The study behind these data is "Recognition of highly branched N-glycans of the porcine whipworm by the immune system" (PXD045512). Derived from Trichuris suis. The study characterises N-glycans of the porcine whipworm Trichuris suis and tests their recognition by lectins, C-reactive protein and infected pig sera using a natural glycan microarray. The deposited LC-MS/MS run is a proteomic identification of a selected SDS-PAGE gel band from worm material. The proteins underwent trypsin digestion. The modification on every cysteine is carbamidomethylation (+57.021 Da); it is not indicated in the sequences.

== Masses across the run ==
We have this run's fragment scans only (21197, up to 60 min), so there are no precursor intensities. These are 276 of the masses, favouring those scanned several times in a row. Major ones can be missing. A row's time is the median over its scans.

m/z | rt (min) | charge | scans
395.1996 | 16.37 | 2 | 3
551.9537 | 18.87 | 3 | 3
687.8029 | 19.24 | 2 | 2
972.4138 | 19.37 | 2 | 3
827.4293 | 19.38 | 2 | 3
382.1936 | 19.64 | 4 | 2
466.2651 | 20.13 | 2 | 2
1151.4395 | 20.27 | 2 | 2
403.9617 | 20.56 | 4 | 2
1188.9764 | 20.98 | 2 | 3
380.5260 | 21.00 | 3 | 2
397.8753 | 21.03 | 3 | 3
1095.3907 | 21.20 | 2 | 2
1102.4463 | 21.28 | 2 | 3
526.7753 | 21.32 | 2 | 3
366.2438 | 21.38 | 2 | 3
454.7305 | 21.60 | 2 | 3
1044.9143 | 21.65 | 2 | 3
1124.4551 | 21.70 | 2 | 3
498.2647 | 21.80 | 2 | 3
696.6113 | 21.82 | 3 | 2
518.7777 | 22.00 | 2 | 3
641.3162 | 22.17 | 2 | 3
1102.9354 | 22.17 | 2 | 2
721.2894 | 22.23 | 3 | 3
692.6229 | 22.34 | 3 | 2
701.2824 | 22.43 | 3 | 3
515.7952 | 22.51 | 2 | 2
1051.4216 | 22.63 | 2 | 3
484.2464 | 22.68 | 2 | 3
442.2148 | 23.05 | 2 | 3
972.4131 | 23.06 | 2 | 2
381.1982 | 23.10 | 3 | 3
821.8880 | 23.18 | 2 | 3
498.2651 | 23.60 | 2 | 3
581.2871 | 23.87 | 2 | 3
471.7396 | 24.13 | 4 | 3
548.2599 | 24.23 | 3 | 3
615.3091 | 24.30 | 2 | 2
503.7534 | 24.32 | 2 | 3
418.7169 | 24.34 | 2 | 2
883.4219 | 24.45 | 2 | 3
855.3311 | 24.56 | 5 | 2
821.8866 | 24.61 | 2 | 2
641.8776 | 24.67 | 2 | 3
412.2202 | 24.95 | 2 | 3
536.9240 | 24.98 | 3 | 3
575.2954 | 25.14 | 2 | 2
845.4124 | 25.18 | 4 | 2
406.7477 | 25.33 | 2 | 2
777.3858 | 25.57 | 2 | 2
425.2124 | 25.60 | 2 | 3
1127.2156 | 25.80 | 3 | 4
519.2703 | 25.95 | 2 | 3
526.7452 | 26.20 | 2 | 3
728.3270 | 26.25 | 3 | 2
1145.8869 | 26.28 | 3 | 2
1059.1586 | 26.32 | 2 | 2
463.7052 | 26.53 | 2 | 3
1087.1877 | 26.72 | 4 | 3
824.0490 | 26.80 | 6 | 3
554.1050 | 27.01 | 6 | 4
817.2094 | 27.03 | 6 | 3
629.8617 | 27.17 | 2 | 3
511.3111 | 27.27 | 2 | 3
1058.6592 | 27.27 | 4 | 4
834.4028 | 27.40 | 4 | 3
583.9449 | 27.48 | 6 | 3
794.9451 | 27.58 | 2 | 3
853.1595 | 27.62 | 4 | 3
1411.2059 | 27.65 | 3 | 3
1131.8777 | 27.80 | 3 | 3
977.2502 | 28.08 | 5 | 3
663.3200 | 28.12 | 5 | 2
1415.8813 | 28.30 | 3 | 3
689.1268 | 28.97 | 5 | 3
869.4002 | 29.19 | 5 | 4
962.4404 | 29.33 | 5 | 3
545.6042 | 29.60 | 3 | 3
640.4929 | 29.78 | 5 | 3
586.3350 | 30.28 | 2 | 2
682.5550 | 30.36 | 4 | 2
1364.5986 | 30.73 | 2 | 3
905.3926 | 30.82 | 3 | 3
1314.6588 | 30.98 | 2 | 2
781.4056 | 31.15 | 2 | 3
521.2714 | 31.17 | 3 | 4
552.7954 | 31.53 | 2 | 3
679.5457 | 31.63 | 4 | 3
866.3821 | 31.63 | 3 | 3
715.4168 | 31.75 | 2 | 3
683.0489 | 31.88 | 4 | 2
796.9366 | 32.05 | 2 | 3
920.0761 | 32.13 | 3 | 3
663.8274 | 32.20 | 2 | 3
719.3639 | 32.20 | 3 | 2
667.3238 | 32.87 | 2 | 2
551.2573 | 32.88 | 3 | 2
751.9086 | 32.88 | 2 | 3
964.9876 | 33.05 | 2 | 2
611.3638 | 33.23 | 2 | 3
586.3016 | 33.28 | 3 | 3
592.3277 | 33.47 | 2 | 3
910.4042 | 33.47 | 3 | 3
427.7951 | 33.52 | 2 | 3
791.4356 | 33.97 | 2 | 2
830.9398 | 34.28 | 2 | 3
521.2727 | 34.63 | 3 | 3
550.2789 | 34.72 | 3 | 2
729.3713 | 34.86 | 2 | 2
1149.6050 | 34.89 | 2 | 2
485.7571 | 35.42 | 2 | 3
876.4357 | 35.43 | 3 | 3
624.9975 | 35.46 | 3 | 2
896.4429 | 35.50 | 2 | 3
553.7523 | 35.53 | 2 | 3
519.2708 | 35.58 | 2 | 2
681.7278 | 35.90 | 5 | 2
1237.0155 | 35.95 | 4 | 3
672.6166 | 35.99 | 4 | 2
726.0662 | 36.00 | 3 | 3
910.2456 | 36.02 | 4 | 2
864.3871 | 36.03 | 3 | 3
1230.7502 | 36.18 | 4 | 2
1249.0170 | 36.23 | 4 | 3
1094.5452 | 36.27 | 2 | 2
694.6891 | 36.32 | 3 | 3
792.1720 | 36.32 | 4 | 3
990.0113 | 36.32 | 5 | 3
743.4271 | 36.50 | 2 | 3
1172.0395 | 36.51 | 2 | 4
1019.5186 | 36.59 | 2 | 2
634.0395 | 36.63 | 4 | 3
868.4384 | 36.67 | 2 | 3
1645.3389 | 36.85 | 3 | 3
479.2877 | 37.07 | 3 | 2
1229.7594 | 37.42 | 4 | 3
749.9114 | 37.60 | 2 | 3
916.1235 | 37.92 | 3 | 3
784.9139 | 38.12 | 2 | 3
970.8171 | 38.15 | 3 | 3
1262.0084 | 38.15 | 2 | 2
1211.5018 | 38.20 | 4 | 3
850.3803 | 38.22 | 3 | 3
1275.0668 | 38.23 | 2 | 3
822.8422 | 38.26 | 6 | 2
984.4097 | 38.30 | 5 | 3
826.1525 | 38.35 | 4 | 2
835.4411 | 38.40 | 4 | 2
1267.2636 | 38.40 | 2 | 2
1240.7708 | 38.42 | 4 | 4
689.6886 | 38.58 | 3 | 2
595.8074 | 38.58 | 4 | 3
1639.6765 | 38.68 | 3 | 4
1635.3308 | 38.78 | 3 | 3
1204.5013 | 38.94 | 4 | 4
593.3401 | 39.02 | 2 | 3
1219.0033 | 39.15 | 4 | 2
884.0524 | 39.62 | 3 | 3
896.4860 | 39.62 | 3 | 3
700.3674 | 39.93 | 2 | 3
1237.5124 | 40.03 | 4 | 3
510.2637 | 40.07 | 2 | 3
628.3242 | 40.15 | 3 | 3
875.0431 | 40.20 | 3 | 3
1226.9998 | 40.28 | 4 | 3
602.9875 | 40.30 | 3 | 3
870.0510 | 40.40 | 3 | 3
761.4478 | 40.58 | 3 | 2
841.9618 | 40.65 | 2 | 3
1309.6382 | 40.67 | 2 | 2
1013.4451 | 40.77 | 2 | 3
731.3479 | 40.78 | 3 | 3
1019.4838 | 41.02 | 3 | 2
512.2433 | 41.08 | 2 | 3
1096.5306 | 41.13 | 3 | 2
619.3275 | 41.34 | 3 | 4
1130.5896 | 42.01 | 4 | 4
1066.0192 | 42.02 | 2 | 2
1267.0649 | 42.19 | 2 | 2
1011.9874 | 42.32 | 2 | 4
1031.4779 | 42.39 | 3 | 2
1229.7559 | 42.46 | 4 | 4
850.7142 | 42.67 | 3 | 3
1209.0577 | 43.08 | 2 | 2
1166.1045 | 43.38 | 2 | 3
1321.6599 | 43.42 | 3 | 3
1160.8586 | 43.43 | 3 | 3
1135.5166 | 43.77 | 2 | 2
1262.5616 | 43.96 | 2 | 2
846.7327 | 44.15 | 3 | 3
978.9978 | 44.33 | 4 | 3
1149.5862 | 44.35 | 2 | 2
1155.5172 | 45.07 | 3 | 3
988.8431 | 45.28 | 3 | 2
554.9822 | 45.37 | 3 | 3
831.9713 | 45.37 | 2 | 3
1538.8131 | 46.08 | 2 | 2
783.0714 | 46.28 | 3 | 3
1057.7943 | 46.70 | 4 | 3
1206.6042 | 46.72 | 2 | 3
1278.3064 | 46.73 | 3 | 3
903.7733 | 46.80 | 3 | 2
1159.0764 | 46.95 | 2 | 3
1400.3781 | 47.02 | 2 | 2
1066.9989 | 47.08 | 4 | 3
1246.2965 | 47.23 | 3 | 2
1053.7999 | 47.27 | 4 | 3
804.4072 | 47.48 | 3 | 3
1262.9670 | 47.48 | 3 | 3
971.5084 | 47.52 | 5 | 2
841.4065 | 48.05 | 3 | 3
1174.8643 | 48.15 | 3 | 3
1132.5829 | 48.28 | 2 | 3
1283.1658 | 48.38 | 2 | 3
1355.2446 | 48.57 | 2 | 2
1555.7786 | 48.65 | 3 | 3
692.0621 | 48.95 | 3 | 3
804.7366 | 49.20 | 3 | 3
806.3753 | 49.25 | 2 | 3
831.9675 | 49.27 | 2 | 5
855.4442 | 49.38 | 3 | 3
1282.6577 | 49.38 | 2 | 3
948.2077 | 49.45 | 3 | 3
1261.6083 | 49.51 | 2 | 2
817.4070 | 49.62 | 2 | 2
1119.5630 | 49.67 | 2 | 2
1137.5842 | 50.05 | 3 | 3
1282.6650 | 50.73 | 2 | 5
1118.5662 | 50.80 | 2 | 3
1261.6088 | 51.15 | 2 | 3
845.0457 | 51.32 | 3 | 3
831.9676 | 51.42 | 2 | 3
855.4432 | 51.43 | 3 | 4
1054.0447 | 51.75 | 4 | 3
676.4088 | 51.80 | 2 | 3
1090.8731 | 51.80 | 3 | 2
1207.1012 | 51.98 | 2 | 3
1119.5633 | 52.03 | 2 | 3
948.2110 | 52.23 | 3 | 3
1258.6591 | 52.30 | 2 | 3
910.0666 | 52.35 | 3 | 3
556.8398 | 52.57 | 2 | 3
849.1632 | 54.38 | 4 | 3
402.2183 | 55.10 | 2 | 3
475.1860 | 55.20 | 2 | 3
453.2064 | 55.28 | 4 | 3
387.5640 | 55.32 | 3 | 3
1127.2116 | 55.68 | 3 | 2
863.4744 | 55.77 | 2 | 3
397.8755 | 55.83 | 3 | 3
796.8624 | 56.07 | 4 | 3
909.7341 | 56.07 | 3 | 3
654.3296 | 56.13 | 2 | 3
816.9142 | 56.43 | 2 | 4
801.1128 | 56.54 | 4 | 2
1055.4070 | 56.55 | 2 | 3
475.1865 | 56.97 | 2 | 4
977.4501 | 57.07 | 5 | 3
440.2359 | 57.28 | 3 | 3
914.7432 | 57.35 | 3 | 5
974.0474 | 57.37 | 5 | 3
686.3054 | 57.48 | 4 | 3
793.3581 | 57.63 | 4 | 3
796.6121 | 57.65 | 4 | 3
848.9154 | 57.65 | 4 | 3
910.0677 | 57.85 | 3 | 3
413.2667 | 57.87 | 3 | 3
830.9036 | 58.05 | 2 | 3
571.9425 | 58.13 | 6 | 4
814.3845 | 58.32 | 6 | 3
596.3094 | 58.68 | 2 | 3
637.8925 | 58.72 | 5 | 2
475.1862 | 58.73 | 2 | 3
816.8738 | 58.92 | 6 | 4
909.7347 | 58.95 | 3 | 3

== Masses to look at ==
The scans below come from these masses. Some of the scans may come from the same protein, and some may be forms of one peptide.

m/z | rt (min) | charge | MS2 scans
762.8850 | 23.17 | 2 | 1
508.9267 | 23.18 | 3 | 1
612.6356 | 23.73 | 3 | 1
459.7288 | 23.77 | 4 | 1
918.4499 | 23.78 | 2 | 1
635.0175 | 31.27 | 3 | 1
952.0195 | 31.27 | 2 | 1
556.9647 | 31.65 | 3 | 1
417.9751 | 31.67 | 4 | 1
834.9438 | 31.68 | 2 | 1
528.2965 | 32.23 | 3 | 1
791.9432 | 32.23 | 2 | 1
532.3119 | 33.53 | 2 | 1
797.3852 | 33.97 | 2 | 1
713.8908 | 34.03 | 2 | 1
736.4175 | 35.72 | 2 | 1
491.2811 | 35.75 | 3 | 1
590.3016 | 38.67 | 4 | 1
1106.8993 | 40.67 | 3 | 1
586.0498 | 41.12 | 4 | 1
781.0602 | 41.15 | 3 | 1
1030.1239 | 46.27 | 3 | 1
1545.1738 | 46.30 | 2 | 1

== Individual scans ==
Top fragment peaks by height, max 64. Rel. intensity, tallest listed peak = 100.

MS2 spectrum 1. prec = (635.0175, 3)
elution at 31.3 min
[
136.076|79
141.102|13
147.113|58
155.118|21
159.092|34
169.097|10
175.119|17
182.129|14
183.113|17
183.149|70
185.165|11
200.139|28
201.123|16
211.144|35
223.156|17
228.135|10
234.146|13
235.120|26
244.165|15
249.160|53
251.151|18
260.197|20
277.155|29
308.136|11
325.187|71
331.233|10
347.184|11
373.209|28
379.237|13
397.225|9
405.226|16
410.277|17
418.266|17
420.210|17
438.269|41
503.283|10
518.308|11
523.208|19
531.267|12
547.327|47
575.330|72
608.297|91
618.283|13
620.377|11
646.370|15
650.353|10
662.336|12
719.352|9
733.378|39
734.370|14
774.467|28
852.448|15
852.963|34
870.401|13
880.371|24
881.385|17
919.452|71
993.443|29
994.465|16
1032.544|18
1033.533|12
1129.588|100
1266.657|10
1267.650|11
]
Fragment assignments: {"y_1": 147.113, "y_2": 260.197, "y_3": 331.233, "y_4": 418.266, "y_6": 662.336, "y_7": 733.378, "y_8": 919.452, "y_9": 1032.544, "y_10": 1129.588, "y_11": 1266.657, "y_15^2+": 852.448, "b_2": 200.139, "b_4": 410.277, "b_7": 774.467, "y_4-NH3^2+": 201.123, "b_2-H2O": 182.129, "b_2-NH3": 183.113, "b_6-NH3": 620.377, "internal PLN": 325.187, "internal PLW": 397.225, "internal PLNL": 438.269, "internal PLNLH": 575.330, "imm. W": 159.092, "y_11 isotope": 1267.650}
Putative peptide: KAPLNLHPLWADESALK
Probability correct: 0.99

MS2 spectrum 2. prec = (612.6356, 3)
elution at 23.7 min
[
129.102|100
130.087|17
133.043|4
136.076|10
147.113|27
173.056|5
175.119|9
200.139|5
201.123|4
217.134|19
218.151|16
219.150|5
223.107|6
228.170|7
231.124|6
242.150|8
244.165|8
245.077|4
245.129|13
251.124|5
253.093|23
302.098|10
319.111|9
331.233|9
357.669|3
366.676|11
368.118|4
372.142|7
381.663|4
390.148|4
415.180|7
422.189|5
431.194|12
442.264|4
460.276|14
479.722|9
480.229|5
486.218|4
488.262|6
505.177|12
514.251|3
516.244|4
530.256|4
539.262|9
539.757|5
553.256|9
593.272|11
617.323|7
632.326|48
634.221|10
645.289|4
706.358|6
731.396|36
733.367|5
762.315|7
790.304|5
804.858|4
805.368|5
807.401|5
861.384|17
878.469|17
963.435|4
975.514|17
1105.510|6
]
Fragment assignments: {"y_1": 147.113, "y_2": 218.151, "y_3": 331.233, "y_4": 460.276, "y_6": 632.326, "y_7": 731.396, "y_8": 878.469, "y_9": 975.514, "y_9^2+": 488.262, "y_14^2+": 804.858, "b_2": 228.170, "b_5": 617.323, "b_6^2+": 366.676, "b_7": 861.384, "b_7^2+": 431.194, "b_8^2+": 479.722, "b_9": 1105.510, "b_9^2+": 553.256, "y_1-H2O": 129.102, "y_1-NH3": 130.087, "y_2-H2O": 200.139, "y_2-NH3": 201.123, "y_4-H2O": 442.264, "b_6-H2O^2+": 357.669, "b_7-H2O^2+": 422.189, "internal GD": 173.056, "internal PF-CO": 217.134, "internal DE": 245.077, "internal PF": 245.129, "internal HD": 253.093, "internal GDE": 302.098, "internal DHD": 368.118, "internal GDEL": 415.180, "internal HDHD": 505.177, "internal PFVGD": 516.244, "internal PFVGDE": 645.289}
Putative peptide: VKHDHDEPFVGDELAK
Probability correct: 0.99

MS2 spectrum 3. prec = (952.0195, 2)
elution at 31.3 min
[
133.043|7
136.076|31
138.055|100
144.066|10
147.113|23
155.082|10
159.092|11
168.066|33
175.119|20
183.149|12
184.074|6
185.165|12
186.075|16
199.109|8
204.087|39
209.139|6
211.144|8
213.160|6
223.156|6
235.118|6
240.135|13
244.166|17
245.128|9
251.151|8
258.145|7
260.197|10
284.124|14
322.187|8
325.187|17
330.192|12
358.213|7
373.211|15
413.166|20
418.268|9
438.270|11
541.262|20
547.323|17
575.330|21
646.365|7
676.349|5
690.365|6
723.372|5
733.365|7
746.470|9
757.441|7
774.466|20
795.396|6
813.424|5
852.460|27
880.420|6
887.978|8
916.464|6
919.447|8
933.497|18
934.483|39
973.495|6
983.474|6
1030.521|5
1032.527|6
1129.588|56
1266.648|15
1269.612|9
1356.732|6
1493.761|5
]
Same neutral mass as scan 1, in a different charge state and at about the same time. The peaks in common include that scan's y_2, y_4, y_7, y_8, y_9, y_10, y_11 and y_15^2+.
Fragment assignments: {"y_1": 147.113, "y_2": 260.197, "y_4": 418.268, "y_7": 733.365, "y_8": 919.447, "y_9": 1032.527, "y_10": 1129.588, "y_11": 1266.648, "y_12^2+": 690.365, "y_13": 1493.761, "y_15^2+": 852.460, "y_16^2+": 887.978, "b_7": 774.466, "b_12": 1356.732, "b_7-NH3": 757.441, "b_15-H2O^2+": 813.424, "a_7": 746.470, "internal PLN": 325.187, "internal PLNL": 438.270, "internal PLNLH": 575.330, "imm. W": 159.092}
Putative peptide: KAPLNLHPLWADESALK
Probability correct: 0.90

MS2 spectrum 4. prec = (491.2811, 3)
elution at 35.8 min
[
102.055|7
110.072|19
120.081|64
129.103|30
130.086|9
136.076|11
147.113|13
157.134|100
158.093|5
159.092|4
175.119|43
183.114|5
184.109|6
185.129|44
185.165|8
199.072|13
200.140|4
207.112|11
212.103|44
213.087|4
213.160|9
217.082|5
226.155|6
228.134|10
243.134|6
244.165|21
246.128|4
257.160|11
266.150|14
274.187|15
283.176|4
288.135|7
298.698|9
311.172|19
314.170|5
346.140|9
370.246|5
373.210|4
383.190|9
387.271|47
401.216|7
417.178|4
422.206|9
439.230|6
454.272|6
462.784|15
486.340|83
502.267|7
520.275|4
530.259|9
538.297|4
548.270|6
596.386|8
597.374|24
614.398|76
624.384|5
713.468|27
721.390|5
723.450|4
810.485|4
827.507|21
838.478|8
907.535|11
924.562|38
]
Fragment assignments: {"y_1": 175.119, "y_2": 274.187, "y_3": 387.271, "y_4": 486.340, "y_5": 614.398, "y_6": 713.468, "y_7": 827.507, "y_8": 924.562, "y_8^2+": 462.784, "b_2": 185.129, "b_3": 314.170, "b_5": 548.270, "y_1-NH3": 158.093, "y_2-NH3": 257.160, "y_3-NH3": 370.246, "y_5-NH3": 597.374, "y_7-NH3": 810.485, "y_8-NH3": 907.535, "y_8-NH3^2+": 454.272, "b_4-H2O": 383.190, "b_5-H2O": 530.259, "a_2": 157.134, "a_5": 520.275, "internal PN-CO": 184.109, "internal VL-CO": 185.165, "internal ES-H2O": 199.072, "internal VQ-CO": 200.140, "internal PN": 212.103, "internal VL": 213.160, "internal ES": 217.082, "internal VQ": 228.134, "internal LE": 243.134, "internal PNV": 311.172, "internal PNVQ": 439.230, "internal PNVQV": 538.297, "imm. E": 102.055, "imm. F": 120.081}
Putative peptide: ALESFPNVQVLVR
Probability correct: 0.99

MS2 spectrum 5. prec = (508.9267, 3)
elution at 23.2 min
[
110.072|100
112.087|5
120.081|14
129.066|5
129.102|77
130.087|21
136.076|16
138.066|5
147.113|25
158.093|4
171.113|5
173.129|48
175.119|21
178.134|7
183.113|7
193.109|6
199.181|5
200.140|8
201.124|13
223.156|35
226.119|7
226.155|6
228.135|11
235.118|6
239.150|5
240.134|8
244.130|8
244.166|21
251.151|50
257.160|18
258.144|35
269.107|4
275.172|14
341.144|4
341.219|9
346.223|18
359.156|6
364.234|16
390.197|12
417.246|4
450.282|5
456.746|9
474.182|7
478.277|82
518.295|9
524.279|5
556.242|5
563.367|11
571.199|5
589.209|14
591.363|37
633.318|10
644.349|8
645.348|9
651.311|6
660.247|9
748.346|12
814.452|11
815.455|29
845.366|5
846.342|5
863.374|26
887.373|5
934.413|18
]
Fragment assignments: {"y_1": 147.113, "y_2": 275.172, "y_3": 390.197, "y_4": 518.295, "y_5": 633.318, "y_6": 748.346, "y_7": 863.374, "y_8": 934.413, "b_2": 251.151, "b_3": 364.234, "b_4": 478.277, "b_5": 591.363, "y_1-H2O": 129.102, "y_1-NH3": 130.087, "y_2-H2O": 257.160, "y_2-NH3": 258.144, "y_7-H2O": 845.366, "y_7-NH3": 846.342, "b_3-H2O": 346.223, "a_2": 223.156, "a_4": 450.282, "a_5": 563.367, "internal IN-CO": 200.140, "internal IN": 228.135, "internal DK": 244.130, "internal LIN": 341.219, "internal DDK": 359.156, "internal DDDK": 474.182, "imm. H": 110.072}
Putative peptide: HLINIADDDKDQK
Probability correct: 0.99

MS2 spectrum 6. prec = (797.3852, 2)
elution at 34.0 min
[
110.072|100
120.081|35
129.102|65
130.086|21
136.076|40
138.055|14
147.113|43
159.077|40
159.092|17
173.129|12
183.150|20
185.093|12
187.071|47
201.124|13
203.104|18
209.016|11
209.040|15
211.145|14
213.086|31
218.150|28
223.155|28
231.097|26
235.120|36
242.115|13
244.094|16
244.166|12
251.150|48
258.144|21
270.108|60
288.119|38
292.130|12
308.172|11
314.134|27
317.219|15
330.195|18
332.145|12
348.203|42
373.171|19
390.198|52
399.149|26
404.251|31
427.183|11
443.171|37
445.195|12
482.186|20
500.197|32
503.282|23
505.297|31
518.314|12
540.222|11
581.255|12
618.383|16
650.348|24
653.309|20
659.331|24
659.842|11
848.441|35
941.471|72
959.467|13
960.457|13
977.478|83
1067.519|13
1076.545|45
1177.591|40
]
Fragment assignments: {"y_1": 147.113, "y_2": 218.150, "y_3": 317.219, "y_4": 404.251, "y_5": 505.297, "y_6": 618.383, "y_8": 848.441, "y_9": 977.478, "y_10": 1076.545, "y_11": 1177.591, "b_2": 187.071, "b_3": 288.119, "y_1-H2O": 129.102, "y_1-NH3": 130.086, "y_2-NH3": 201.124, "y_9-H2O": 959.467, "y_9-NH3": 960.457, "b_3-H2O": 270.108, "b_4-H2O": 399.149, "b_5-H2O": 500.197, "a_2": 159.077, "internal SVA": 258.144, "internal TET-H2O": 314.134, "internal TET": 332.145, "internal TVED": 445.195}
Putative peptide: DATETVEDDLTSVAK
Probability correct: 0.90

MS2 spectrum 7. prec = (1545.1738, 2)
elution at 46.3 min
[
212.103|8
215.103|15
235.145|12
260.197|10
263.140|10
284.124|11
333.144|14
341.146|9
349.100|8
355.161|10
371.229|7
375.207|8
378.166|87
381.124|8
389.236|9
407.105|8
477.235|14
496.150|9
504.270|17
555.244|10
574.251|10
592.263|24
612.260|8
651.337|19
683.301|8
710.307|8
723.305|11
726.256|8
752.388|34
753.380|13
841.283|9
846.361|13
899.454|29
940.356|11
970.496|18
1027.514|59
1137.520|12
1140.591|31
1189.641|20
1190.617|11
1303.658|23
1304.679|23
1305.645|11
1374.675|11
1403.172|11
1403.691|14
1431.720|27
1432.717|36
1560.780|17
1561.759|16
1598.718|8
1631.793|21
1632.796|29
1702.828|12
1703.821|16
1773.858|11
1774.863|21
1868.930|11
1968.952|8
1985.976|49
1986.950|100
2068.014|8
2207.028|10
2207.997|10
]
Fragment assignments: {"y_2": 260.197, "y_3": 389.236, "y_4": 504.270, "y_5": 651.337, "y_6": 752.388, "y_7": 899.454, "y_8": 970.496, "y_9": 1027.514, "y_10": 1140.591, "y_11": 1303.658, "y_12": 1374.675, "y_13": 1431.720, "y_14": 1560.780, "y_15": 1631.793, "y_16": 1702.828, "y_17": 1773.858, "y_19": 1985.976, "b_2": 215.103, "b_3": 378.166, "b_4": 477.235, "b_5": 592.263, "b_6": 723.305, "b_8": 940.356, "y_3-H2O": 371.229, "y_19-NH3": 1968.952, "b_5-H2O": 574.251, "internal VY-CO": 235.145, "internal VY": 263.140, "internal PDA": 284.124, "internal MCG": 349.100, "internal PDAA": 355.161, "internal CGY": 381.124, "internal DMC": 407.105, "internal PDAAAE": 555.244, "y_13 isotope": 1432.717, "y_15 isotope": 1632.796, "y_16 isotope": 1703.821, "y_17 isotope": 1774.863}
Putative peptide: DVYVDMCGYPDAAAEGAYLGAFTFDELK via the M+1 peak
Probability correct: 0.99

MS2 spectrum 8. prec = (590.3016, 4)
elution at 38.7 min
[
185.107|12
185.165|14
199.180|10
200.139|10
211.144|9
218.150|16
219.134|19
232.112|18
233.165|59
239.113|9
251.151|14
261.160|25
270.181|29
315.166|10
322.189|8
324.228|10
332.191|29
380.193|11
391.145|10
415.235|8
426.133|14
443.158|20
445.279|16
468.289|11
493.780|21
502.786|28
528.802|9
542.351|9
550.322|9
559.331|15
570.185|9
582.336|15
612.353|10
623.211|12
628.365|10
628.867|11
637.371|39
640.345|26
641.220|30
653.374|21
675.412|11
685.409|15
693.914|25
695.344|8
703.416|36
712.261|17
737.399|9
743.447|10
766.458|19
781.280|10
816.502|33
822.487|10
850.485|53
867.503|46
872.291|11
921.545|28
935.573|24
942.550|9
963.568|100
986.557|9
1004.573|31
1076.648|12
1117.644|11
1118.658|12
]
Fragment assignments: {"y_2": 218.150, "y_3": 332.191, "y_4": 445.279, "y_5": 582.336, "y_6": 653.374, "y_7": 766.458, "y_8": 867.503, "y_9": 1004.573, "y_9^2+": 502.786, "y_10": 1117.644, "y_10^2+": 559.331, "y_12^2+": 637.371, "y_13^2+": 693.914, "y_14^2+": 743.447, "b_3": 426.133, "b_5": 570.185, "b_6": 641.220, "b_7": 712.261, "b_8": 872.291, "y_2-H2O": 200.139, "y_3-NH3": 315.166, "y_8-NH3": 850.485, "y_9-H2O": 986.557, "y_9-H2O^2+": 493.780, "y_10-H2O^2+": 550.322, "y_12-H2O^2+": 628.365, "y_12-NH3^2+": 628.867, "y_13-NH3^2+": 685.409, "b_6-H2O": 623.211, "internal HT": 239.113, "internal IH": 251.151, "internal VLG": 270.181, "internal LAH": 322.189}
Putative peptide: YDM(ox)SGAACVLGVIHTLAHLNAK via the M+1 peak
Probability correct: 0.99

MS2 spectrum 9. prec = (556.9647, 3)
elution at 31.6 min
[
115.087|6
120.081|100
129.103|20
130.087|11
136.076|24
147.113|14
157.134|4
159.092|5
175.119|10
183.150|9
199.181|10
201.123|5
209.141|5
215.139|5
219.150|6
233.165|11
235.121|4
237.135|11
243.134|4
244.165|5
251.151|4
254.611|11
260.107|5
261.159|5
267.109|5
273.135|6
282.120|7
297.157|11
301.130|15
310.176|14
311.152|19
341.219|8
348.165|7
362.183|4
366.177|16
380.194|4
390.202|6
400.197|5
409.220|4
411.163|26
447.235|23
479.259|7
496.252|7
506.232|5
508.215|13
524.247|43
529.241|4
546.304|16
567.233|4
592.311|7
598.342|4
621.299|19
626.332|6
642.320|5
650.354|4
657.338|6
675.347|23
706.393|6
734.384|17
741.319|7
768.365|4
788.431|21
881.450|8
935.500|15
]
Fragment assignments: {"y_1": 147.113, "y_2": 310.176, "y_3": 447.235, "y_4": 546.304, "y_5": 675.347, "y_6": 788.431, "y_7": 935.500, "b_3": 282.120, "b_4": 411.163, "b_5": 524.247, "b_6": 621.299, "b_6^2+": 311.152, "b_7": 734.384, "b_8": 881.450, "y_1-H2O": 129.103, "y_1-NH3": 130.087, "y_5-H2O": 657.338, "b_5-H2O": 506.232, "a_5": 496.252, "a_7": 706.393, "internal VH-CO": 209.141, "internal EL-CO": 215.139, "internal IF-CO": 233.165, "internal VH": 237.135, "internal EL": 243.134, "internal IF": 261.159, "internal HE": 267.109, "internal HY-CO": 273.135, "internal HY": 301.130, "internal EVH-H2O": 348.165, "internal HEL-H2O": 362.183, "internal EVH": 366.177, "internal HEL": 380.194, "internal FLE": 390.202, "internal VHY": 400.197, "internal LEVH": 479.259, "internal EVHY": 529.241, "imm. F": 120.081, "imm. Y": 136.076}
Putative peptide: GSHELPIFLEVHYK
Probability correct: 0.99

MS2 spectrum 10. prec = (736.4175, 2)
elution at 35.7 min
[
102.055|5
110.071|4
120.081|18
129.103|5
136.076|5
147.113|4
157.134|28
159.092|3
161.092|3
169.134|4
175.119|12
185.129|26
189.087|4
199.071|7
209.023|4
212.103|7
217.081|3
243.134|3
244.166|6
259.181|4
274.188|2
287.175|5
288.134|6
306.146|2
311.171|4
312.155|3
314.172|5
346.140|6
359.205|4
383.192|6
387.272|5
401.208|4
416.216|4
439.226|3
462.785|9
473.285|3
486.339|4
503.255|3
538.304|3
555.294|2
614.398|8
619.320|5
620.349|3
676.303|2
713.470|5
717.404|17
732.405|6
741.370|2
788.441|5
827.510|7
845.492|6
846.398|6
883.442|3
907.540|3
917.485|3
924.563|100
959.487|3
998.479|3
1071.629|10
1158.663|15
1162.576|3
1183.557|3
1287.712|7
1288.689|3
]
Same neutral mass as scan 4, at another charge and at about the same time. The peaks in common include that scan's y_2, y_3, y_4, y_5, y_6, y_7, y_8 and y_8^2+.
Fragment assignments: {"y_1": 175.119, "y_2": 274.188, "y_3": 387.272, "y_4": 486.339, "y_5": 614.398, "y_6": 713.470, "y_7": 827.510, "y_8": 924.563, "y_8^2+": 462.785, "y_9": 1071.629, "y_10": 1158.663, "y_11": 1287.712, "b_2": 185.129, "b_3": 314.172, "b_4": 401.208, "y_8-NH3": 907.540, "b_4-H2O": 383.192, "a_2": 157.134, "internal ES-H2O": 199.071, "internal PN": 212.103, "internal ES": 217.081, "internal LE": 243.134, "internal PNV": 311.171, "imm. E": 102.055, "imm. F": 120.081}
Putative peptide: ALESFPNVQVLVR
Probability correct: 0.99
Apparently also in the isolation window: TSVGQDAAWNFFK/2 at m/z 735.85, with y_1 147.113, b_2 189.087, y_4 555.294, y_5 741.370, y_7 883.442, y_8 998.479, y_10 1183.557

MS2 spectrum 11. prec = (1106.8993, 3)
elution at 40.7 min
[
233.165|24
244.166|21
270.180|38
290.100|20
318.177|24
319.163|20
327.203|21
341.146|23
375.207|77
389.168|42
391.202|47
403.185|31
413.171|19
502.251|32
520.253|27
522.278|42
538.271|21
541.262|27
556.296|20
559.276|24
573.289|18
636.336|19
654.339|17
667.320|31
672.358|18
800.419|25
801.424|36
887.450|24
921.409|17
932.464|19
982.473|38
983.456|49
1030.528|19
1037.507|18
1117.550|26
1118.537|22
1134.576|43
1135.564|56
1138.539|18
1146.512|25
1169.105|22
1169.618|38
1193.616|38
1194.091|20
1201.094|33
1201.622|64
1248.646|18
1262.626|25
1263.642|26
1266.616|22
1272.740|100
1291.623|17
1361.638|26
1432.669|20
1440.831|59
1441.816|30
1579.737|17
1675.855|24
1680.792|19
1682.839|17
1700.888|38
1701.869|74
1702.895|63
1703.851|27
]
Fragment assignments: {"y_3": 318.177, "y_5": 520.253, "y_6": 667.320, "y_10": 1037.507, "y_11": 1134.576, "y_18": 1700.888, "y_25^2+": 1266.616, "b_4": 403.185, "b_5": 502.251, "b_7": 672.358, "b_9": 932.464, "b_24^2+": 1169.105, "y_11-NH3": 1117.550, "y_11-NH3^2+": 559.276, "y_18-H2O": 1682.839, "y_23-H2O^2+": 1135.564, "b_7-H2O": 654.339, "internal VVA": 270.180, "internal SSD": 290.100, "internal SSDV": 389.168}
Putative peptide: LSSDVVALM(ox)PLVEN(deam)MPGGGAVKPGDVVFAMNGK via the M+2 peak
Probability correct: 0.50
Lower-ranked matches: LSSDVVALM(ox)PLVENMPGGGAVKPGDVVFAMNGK via the M+3 peak (0.35)

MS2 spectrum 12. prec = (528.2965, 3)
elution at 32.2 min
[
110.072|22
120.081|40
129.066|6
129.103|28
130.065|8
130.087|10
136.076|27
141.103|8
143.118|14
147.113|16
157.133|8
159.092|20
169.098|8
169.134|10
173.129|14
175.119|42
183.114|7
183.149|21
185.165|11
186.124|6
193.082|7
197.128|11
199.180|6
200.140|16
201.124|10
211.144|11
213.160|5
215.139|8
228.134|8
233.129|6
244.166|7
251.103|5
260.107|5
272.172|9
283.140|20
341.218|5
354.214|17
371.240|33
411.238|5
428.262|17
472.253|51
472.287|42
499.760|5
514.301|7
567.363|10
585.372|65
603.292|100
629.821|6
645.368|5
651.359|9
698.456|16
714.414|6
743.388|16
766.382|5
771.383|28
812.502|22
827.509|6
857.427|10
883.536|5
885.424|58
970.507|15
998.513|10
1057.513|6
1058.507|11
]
Fragment assignments: {"y_1": 175.119, "y_3": 371.240, "y_3^2+": 186.124, "y_4": 472.287, "y_5": 585.372, "y_6": 698.456, "y_7": 812.502, "y_8": 883.536, "b_4": 472.253, "b_5": 603.292, "b_7": 771.383, "b_8": 885.424, "b_9": 998.513, "b_9^2+": 499.760, "y_3-NH3": 354.214, "y_4-NH3^2+": 228.134, "y_5-H2O": 567.363, "y_6-NH3^2+": 341.218, "a_7": 743.388, "a_8": 857.427, "internal PA-CO": 141.103, "internal PA": 169.098, "internal PV-CO": 169.134, "internal LS-CO": 173.129, "internal LS-H2O": 183.114, "internal PV": 197.128, "internal LS": 201.124, "internal LT": 215.139, "internal PAN": 283.140}
Putative peptide: RLSDMPANLLTPVR
Probability correct: 0.99

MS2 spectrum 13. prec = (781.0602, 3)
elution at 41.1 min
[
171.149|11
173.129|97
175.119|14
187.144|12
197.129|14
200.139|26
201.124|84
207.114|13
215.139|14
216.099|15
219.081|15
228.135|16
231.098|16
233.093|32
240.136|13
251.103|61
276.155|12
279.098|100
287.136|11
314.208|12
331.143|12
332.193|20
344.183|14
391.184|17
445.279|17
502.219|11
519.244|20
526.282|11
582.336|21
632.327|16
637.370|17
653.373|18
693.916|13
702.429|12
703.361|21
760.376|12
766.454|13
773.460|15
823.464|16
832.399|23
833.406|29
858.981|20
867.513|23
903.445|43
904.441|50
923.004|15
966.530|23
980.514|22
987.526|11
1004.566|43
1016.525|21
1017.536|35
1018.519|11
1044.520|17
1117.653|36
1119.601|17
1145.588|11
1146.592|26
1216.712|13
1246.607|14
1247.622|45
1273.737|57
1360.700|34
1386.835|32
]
Fragment assignments: {"y_3": 332.193, "y_4": 445.279, "y_5": 582.336, "y_6": 653.373, "y_7": 766.454, "y_8": 867.513, "y_9": 1004.566, "y_10": 1117.653, "y_11": 1216.712, "y_12": 1273.737, "y_12^2+": 637.370, "y_13": 1386.835, "y_13^2+": 693.916, "y_15^2+": 823.464, "y_16^2+": 858.981, "y_18^2+": 923.004, "y_19^2+": 966.530, "b_2": 279.098, "y_2-H2O": 200.139, "y_2-NH3": 201.124, "y_9-NH3": 987.526, "a_2": 251.103, "internal TL-CO": 187.144, "internal TL-H2O": 197.129, "internal TL": 215.139, "internal SGA": 216.099, "internal MS": 219.081, "internal LN": 228.135, "internal SGAA": 287.136, "internal ACV": 331.143}
Putative peptide: YDMSGAACVLGVIHTLAHLNAK
Probability correct: 0.90

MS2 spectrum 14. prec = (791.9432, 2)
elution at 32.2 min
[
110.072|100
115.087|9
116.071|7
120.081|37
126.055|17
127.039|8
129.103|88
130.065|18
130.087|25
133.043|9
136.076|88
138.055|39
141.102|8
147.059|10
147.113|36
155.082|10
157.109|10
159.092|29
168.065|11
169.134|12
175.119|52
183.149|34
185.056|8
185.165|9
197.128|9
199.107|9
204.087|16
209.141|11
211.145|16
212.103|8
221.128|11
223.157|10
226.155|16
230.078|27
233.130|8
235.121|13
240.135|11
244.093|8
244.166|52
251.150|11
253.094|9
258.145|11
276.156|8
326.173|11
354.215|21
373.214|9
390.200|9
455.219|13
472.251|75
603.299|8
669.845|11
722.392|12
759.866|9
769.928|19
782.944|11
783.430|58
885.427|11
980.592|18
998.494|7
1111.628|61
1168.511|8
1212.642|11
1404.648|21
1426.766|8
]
The same neutral mass as scan 12, in a different charge state and at about the same time. Shared peaks include scan 12's b_4, b_5, b_8 and y_1.
Fragment assignments: {"y_1": 175.119, "y_9": 980.592, "y_10": 1111.628, "y_13": 1426.766, "b_4": 472.251, "b_5": 603.299, "b_8": 885.427, "b_11": 1212.642, "y_1-H2O": 157.109, "y_3-NH3": 354.215, "b_4-NH3": 455.219, "p-H2O^2+": 782.944, "p-NH3^2+": 783.430}
Putative peptide: RLSDMPANLLTPVR
Probability correct: 0.99

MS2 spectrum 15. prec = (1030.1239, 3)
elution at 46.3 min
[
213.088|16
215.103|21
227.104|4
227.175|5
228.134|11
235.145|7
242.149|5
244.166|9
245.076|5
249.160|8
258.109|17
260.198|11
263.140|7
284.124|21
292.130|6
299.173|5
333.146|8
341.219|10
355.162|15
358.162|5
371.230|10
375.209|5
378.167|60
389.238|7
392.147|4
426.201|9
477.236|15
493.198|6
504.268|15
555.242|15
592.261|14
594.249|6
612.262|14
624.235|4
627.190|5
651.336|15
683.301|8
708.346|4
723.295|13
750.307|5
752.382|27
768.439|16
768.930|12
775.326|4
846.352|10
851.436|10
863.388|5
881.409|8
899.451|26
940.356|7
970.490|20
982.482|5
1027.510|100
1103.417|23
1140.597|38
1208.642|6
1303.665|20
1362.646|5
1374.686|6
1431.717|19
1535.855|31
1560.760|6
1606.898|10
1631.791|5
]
Fragment assignments: {"y_2": 260.198, "y_3": 389.238, "y_4": 504.268, "y_5": 651.336, "y_6": 752.382, "y_7": 899.451, "y_8": 970.490, "y_9": 1027.510, "y_10": 1140.597, "y_11": 1303.665, "y_12": 1374.686, "y_13": 1431.717, "y_14": 1560.760, "y_15": 1631.791, "b_2": 215.103, "b_3": 378.167, "b_4": 477.236, "b_5": 592.261, "b_6": 723.295, "b_8": 940.356, "b_9": 1103.417, "y_3-H2O": 371.230, "internal PD": 213.088, "internal VY-CO": 235.145, "internal LGA": 242.149, "internal DE": 245.076, "internal DAA": 258.109, "internal VY": 263.140, "internal PDA": 284.124, "internal GAY": 292.130, "internal PDAA": 355.162, "internal DEL": 358.162, "internal FDE": 392.147, "internal PDAAA": 426.201, "internal PDAAAE": 555.242}
Putative peptide: DVYVDMCGYPDAAAEGAYLGAFTFDELK
Probability correct: 0.99

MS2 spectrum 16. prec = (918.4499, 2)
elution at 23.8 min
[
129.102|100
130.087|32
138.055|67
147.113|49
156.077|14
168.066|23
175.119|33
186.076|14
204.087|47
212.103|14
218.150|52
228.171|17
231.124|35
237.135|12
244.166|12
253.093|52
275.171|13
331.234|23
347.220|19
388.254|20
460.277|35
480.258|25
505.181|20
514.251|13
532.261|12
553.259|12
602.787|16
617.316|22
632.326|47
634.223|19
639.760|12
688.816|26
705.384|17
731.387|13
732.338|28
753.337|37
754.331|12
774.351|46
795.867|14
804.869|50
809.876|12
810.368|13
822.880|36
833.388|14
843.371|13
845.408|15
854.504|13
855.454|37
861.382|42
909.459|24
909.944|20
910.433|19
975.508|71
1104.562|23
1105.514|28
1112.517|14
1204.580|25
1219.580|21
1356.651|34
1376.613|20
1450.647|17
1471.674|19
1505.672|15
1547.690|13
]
The same neutral mass as scan 2, in a different charge state and at about the same time. Shared peaks include that scan's y_1, y_2, y_3, y_4, y_6, y_7, y_9 and y_14^2+.
Fragment assignments: {"y_1": 147.113, "y_2": 218.150, "y_3": 331.234, "y_4": 460.277, "y_6": 632.326, "y_7": 731.387, "y_9": 975.508, "y_10": 1104.562, "y_11": 1219.580, "y_12": 1356.651, "y_13": 1471.674, "y_14^2+": 804.869, "b_2": 228.171, "b_4": 480.258, "b_5": 617.316, "b_6": 732.338, "b_7": 861.382, "b_9": 1105.514, "b_9^2+": 553.259, "b_10": 1204.580, "b_10^2+": 602.787, "b_12": 1376.613, "b_12^2+": 688.816, "b_13": 1505.672, "b_13^2+": 753.337, "b_14^2+": 809.876, "b_15^2+": 845.408, "y_1-H2O": 129.102, "y_1-NH3": 130.087, "y_14-H2O^2+": 795.867, "b_3-H2O": 347.220, "b_7-H2O": 843.371, "a_7": 833.388, "p-H2O^2+": 909.459, "p-NH3^2+": 909.944, "internal HD": 253.093, "internal HDHD": 505.181}
Putative peptide: VKHDHDEPFVGDELAK
Probability correct: 0.99

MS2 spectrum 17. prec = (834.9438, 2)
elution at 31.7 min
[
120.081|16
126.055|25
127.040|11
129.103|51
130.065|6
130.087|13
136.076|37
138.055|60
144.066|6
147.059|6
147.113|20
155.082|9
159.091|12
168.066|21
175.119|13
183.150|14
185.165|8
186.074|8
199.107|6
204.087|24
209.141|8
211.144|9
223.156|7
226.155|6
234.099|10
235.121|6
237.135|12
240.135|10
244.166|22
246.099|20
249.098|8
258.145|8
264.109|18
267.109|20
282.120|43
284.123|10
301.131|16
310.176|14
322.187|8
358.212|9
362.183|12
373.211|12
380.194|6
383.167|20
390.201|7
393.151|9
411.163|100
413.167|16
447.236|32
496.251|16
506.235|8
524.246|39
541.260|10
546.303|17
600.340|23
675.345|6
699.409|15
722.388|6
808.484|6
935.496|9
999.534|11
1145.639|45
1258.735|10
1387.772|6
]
Same neutral mass as scan 9, at another charge and at about the same time. Shared peaks include that scan's b_4, b_5, y_1, y_2, y_3, y_4, y_5 and y_7.
Fragment assignments: {"y_1": 147.113, "y_2": 310.176, "y_3": 447.236, "y_4": 546.303, "y_5": 675.345, "y_7": 935.496, "y_9": 1145.639, "y_11": 1387.772, "b_3": 282.120, "b_4": 411.163, "b_5": 524.246, "y_1-H2O": 129.103, "y_1-NH3": 130.087, "b_3-H2O": 264.109, "b_4-H2O": 393.151, "b_5-H2O": 506.235, "a_4": 383.167, "a_5": 496.251, "internal LP-CO": 183.150, "internal VH-CO": 209.141, "internal LP": 211.144, "internal VH": 237.135, "internal HE-H2O": 249.098, "internal HE": 267.109, "internal HY": 301.131, "internal PIF": 358.212, "internal HEL-H2O": 362.183, "internal HEL": 380.194, "internal FLE": 390.201, "internal PIFLE": 600.340, "internal PIFLEV": 699.409, "imm. F": 120.081, "imm. Y": 136.076}
Putative peptide: GSHELPIFLEVHYK
Probability correct: 0.99

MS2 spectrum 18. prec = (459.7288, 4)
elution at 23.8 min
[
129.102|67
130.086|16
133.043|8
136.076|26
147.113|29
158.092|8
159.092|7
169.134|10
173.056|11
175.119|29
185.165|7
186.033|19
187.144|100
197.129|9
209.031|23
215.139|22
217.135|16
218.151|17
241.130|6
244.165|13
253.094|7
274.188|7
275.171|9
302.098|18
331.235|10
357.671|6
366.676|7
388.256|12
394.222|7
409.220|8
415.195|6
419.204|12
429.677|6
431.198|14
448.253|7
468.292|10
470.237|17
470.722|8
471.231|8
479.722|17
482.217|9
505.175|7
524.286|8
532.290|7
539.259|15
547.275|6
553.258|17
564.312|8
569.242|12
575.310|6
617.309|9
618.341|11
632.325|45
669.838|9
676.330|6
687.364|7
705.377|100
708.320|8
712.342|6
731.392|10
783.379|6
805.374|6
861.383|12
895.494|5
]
Same neutral mass as scan 16, at another charge and at about the same time. The peaks in common include scan 16's b_5, b_7, b_9^2+, y_1, y_2, y_3, y_6 and y_7.
Fragment assignments: {"y_1": 147.113, "y_2": 218.151, "y_3": 331.235, "y_5": 575.310, "y_6": 632.325, "y_7": 731.392, "b_5": 617.309, "b_6^2+": 366.676, "b_7": 861.383, "b_7^2+": 431.198, "b_8^2+": 479.722, "b_9^2+": 553.258, "y_1-H2O": 129.102, "y_1-NH3": 130.086, "b_6-H2O^2+": 357.671, "b_8-H2O^2+": 470.722, "internal GDE": 302.098}
Putative peptide: VKHDHDEPFVGDELAK
Probability correct: 0.99

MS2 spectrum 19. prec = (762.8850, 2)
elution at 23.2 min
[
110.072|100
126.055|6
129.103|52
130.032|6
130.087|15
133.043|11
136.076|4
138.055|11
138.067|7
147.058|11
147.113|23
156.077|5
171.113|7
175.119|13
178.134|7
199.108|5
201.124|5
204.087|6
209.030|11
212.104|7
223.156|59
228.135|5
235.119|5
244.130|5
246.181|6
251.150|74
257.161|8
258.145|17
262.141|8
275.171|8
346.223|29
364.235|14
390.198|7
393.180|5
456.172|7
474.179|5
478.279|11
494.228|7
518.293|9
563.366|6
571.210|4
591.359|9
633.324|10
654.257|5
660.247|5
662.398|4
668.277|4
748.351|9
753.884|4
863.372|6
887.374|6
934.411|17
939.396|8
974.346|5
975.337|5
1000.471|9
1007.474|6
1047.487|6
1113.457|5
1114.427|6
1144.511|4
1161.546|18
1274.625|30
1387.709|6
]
Same neutral mass as scan 5, in a different charge state and at about the same time. Shared peaks include scan 5's y_1, y_2, y_3, y_4, y_5, y_6, y_7 and y_8.
Fragment assignments: {"y_1": 147.113, "y_2": 275.171, "y_3": 390.198, "y_4": 518.293, "y_5": 633.324, "y_6": 748.351, "y_7": 863.372, "y_8": 934.411, "y_9": 1047.487, "y_10": 1161.546, "y_11": 1274.625, "y_12": 1387.709, "b_2": 251.150, "b_3": 364.235, "b_4": 478.279, "b_5": 591.359, "b_6": 662.398, "b_9": 1007.474, "y_1-H2O": 129.103, "y_1-NH3": 130.087, "y_2-H2O": 257.161, "y_2-NH3": 258.145, "y_10-NH3": 1144.511, "b_3-H2O": 346.223, "a_2": 223.156, "a_5": 563.366, "p-H2O^2+": 753.884, "internal IN": 228.135, "internal DK": 244.130, "internal DDDK": 474.179, "imm. H": 110.072}
Putative peptide: HLINIADDDKDQK
Probability correct: 0.99

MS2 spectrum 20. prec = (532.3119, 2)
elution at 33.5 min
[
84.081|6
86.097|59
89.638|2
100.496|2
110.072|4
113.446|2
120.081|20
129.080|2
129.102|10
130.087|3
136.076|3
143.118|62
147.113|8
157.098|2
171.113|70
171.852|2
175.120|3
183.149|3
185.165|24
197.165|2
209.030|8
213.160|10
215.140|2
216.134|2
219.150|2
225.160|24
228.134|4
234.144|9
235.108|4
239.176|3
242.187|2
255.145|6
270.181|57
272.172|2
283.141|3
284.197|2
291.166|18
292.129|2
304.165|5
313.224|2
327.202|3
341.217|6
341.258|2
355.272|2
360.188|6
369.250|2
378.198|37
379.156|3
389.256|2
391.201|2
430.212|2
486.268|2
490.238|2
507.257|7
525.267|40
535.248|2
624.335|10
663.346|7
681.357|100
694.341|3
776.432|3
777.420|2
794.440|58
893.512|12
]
Fragment assignments: {"y_1": 147.113, "y_2": 234.144, "y_3": 291.166, "y_4": 378.198, "y_5": 525.267, "y_6": 624.335, "y_7": 681.357, "y_8": 794.440, "y_9": 893.512, "b_2": 171.113, "b_3": 270.181, "y_1-H2O": 129.102, "y_1-NH3": 130.087, "y_2-H2O": 216.134, "y_4-H2O": 360.188, "y_5-H2O": 507.257, "y_7-H2O": 663.346, "y_8-H2O": 776.432, "y_8-NH3": 777.420, "a_2": 143.118, "a_3": 242.187, "internal GV": 157.098, "internal LV-CO": 185.165, "internal LV": 213.160, "internal FS": 235.108, "internal FSG": 292.129, "internal GVF": 304.165, "internal VLGV": 369.250, "internal GVFS": 391.201, "imm. K-NH3": 84.081, "imm. L/I": 86.097, "imm. F": 120.081}
Putative peptide: GLVLGVFSGSK
Probability correct: 0.99

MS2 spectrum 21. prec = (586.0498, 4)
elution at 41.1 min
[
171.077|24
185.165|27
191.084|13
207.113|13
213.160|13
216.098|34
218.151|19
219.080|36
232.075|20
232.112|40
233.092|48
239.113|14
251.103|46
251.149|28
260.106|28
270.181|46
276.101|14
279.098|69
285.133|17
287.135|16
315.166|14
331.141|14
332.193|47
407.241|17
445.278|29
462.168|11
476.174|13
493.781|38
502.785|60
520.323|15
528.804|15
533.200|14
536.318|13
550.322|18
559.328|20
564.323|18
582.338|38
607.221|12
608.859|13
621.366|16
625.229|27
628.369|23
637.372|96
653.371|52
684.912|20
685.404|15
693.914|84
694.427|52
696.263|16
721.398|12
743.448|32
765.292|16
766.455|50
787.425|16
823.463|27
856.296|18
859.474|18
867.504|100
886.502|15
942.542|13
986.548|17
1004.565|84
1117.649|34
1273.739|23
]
The same neutral mass as scan 13, in a different charge state and at about the same time. The peaks in common include scan 13's y_7, y_8, y_9, y_10, y_12, y_12^2+, y_13^2+ and y_15^2+.
Fragment assignments: {"y_2": 218.151, "y_3": 332.193, "y_4": 445.278, "y_5": 582.338, "y_6": 653.371, "y_7": 766.455, "y_8": 867.504, "y_9": 1004.565, "y_9^2+": 502.785, "y_10": 1117.649, "y_10^2+": 559.328, "y_11^2+": 608.859, "y_12": 1273.739, "y_12^2+": 637.372, "y_13^2+": 693.914, "y_14^2+": 743.448, "y_15^2+": 823.463, "b_2": 279.098, "b_6": 625.229, "b_7": 696.263, "b_8": 856.296, "y_3-NH3": 315.166, "y_9-H2O": 986.548, "y_9-H2O^2+": 493.781, "y_10-H2O^2+": 550.322, "y_12-H2O^2+": 628.369, "y_13-H2O^2+": 684.912, "y_13-NH3^2+": 685.404, "b_6-H2O": 607.221, "a_2": 251.103, "internal VL-CO": 185.165, "internal MS-CO": 191.084, "internal VL": 213.160, "internal SGA": 216.098, "internal MS": 219.080, "internal AC": 232.075, "internal CV-CO": 232.112, "internal HT": 239.113, "internal IH": 251.149, "internal CV": 260.106, "internal VLG": 270.181, "internal MSG": 276.101, "internal SGAA": 287.135, "internal ACV": 331.141, "internal GVIH": 407.241}
Putative peptide: YDMSGAACVLGVIHTLAHLNAK
Probability correct: 0.99

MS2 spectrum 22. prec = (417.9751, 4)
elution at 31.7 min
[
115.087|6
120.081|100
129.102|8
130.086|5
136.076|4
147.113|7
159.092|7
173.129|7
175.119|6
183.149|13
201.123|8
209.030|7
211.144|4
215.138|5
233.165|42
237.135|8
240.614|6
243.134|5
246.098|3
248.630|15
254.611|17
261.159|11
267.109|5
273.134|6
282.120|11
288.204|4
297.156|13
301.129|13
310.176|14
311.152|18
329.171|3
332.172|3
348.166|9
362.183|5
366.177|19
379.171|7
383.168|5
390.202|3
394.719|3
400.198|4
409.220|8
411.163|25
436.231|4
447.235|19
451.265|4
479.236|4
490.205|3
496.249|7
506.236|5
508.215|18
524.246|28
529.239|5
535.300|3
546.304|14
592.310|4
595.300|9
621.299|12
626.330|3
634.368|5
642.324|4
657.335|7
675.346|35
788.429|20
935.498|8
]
Same neutral mass as scan 9, at another charge and at about the same time. The peaks in common include that scan's b_6^2+, y_1, y_2, y_3, y_4, y_5, y_6 and y_7.
Fragment assignments: {"y_1": 147.113, "y_2": 310.176, "y_3": 447.235, "y_4": 546.304, "y_5": 675.346, "y_6": 788.429, "y_6^2+": 394.719, "y_7": 935.498, "b_3": 282.120, "b_4": 411.163, "b_5": 524.246, "b_6": 621.299, "b_6^2+": 311.152, "y_1-H2O": 129.102, "y_1-NH3": 130.086, "y_5-H2O": 657.335, "y_5-H2O^2+": 329.171, "b_5-H2O": 506.236, "a_4": 383.168, "a_5": 496.249, "internal LP-CO": 183.149, "internal LP": 211.144, "internal EL-CO": 215.138, "internal IF-CO": 233.165, "internal VH": 237.135, "internal EL": 243.134, "internal IF": 261.159, "internal HE": 267.109, "internal HY-CO": 273.134, "internal HY": 301.129, "internal EVH-H2O": 348.166, "internal EVH": 366.177, "internal FLE": 390.202, "internal VHY": 400.198, "internal EVHY": 529.239, "imm. F": 120.081, "imm. Y": 136.076}
Putative peptide: GSHELPIFLEVHYK
Probability correct: 0.99

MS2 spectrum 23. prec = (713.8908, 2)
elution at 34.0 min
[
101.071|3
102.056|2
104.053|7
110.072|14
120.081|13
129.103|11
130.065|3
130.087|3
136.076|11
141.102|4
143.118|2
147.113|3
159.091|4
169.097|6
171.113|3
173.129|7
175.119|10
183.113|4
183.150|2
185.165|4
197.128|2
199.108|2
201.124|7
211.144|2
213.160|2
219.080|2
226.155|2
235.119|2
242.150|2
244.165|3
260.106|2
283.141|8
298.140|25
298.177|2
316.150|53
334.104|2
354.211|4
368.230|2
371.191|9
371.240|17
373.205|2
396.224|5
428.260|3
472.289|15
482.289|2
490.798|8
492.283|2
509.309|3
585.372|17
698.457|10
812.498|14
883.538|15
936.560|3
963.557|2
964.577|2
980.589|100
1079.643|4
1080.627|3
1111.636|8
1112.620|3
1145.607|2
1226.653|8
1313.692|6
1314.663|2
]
Relative to scan 12, this peptide measures about 156.10 Da lighter. Shared peaks include scan 12's y_1, y_3, y_4, y_5, y_6, y_7 and y_8. Shifted by that mass: scan 12's b_4 to 316.150 (b_3 here).
Fragment assignments: {"y_1": 175.119, "y_3": 371.240, "y_4": 472.289, "y_5": 585.372, "y_6": 698.457, "y_7": 812.498, "y_8": 883.538, "y_9": 980.589, "y_9^2+": 490.798, "y_10": 1111.636, "y_11": 1226.653, "y_12": 1313.692, "b_2": 201.124, "b_3": 316.150, "y_3-NH3": 354.211, "y_9-NH3": 963.557, "y_9-NH3^2+": 482.289, "b_2-H2O": 183.113, "b_3-H2O": 298.140, "a_2": 173.129, "internal PA-CO": 141.102, "internal PA": 169.097, "internal TP-CO": 171.113, "internal PV": 197.128, "internal TP": 199.108, "internal PAN": 283.141, "internal TPV": 298.177, "internal PANL": 396.224, "internal PANLL": 509.309, "imm. M": 104.053}
Putative peptide: LSDMPANLLTPVR
Probability correct: 0.99

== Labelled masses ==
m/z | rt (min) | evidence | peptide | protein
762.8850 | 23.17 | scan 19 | HLINIADDDKDQK | Reticulocalbin-3 (A0A085ME74)
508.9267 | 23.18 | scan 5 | HLINIADDDKDQK | Reticulocalbin-3 (A0A085ME74)
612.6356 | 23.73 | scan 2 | VKHDHDEPFVGDELAK | Reticulocalbin-3 (A0A085ME74)
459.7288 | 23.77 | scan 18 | VKHDHDEPFVGDELAK | Reticulocalbin-3 (A0A085ME74)
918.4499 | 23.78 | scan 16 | VKHDHDEPFVGDELAK | Reticulocalbin-3 (A0A085ME74)
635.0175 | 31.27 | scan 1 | KAPLNLHPLWADESALK | Cytosol aminopeptidase (A0A085N9C7)
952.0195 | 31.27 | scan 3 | KAPLNLHPLWADESALK | Cytosol aminopeptidase (A0A085N9C7)
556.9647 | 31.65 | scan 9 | GSHELPIFLEVHYK | Cytosol aminopeptidase (A0A085N9C7)
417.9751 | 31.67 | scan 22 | GSHELPIFLEVHYK | Cytosol aminopeptidase (A0A085N9C7)
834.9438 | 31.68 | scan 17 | GSHELPIFLEVHYK | Cytosol aminopeptidase (A0A085N9C7)
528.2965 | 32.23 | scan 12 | RLSDMPANLLTPVR | Cytosol aminopeptidase (A0A085N9C7)
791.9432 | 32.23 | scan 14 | RLSDMPANLLTPVR | Cytosol aminopeptidase (A0A085N9C7)
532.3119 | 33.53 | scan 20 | GLVLGVFSGSK | Cytosol aminopeptidase (A0A085N9C7)
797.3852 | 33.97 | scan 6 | DATETVEDDLTSVAK | Cytosol aminopeptidase (A0A085N9C7)
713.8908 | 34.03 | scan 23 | LSDMPANLLTPVR | Cytosol aminopeptidase (A0A085N9C7)
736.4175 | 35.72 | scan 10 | ALESFPNVQVLVR | Cytosol aminopeptidase (A0A085N9C7)
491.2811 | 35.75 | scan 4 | ALESFPNVQVLVR | Cytosol aminopeptidase (A0A085N9C7)
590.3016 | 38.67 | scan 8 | YDM(ox)SGAACVLGVIHTLAHLNAK via the M+1 peak | Cytosol aminopeptidase (A0A085N9C7)
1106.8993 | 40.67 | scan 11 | LSSDVVALM(ox)PLVEN(deam)MPGGGAVKPGDVVFAMNGK via the M+2 peak (uncertain) | Cytosol aminopeptidase (A0A085N9C7)
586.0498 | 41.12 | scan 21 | YDMSGAACVLGVIHTLAHLNAK | Cytosol aminopeptidase (A0A085N9C7)
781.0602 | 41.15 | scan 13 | YDMSGAACVLGVIHTLAHLNAK | Cytosol aminopeptidase (A0A085N9C7)
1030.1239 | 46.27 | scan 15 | DVYVDMCGYPDAAAEGAYLGAFTFDELK | Cytosol aminopeptidase (A0A085N9C7)
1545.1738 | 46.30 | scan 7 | DVYVDMCGYPDAAAEGAYLGAFTFDELK via the M+1 peak | Cytosol aminopeptidase (A0A085N9C7)

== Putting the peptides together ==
- Scans 1, 3, 4, 6, 7, 8, 9, 10, 11, 12, 13, 14, 15, 17, 20, 21, 22 and 23: 10 peptides of Cytosol aminopeptidase (M514_00776, A0A085N9C7). These scans cover residues 207-232, 317-344, 351-367, 384-397, 405-417, 436-449 and 485-539 of its 699 residues.
- Scans 2, 5, 16, 18 and 19: 2 peptides of Reticulocalbin-3 (M513_03572, A0A085ME74). These scans cover residues 21-36 and 252-264 of its 297 residues.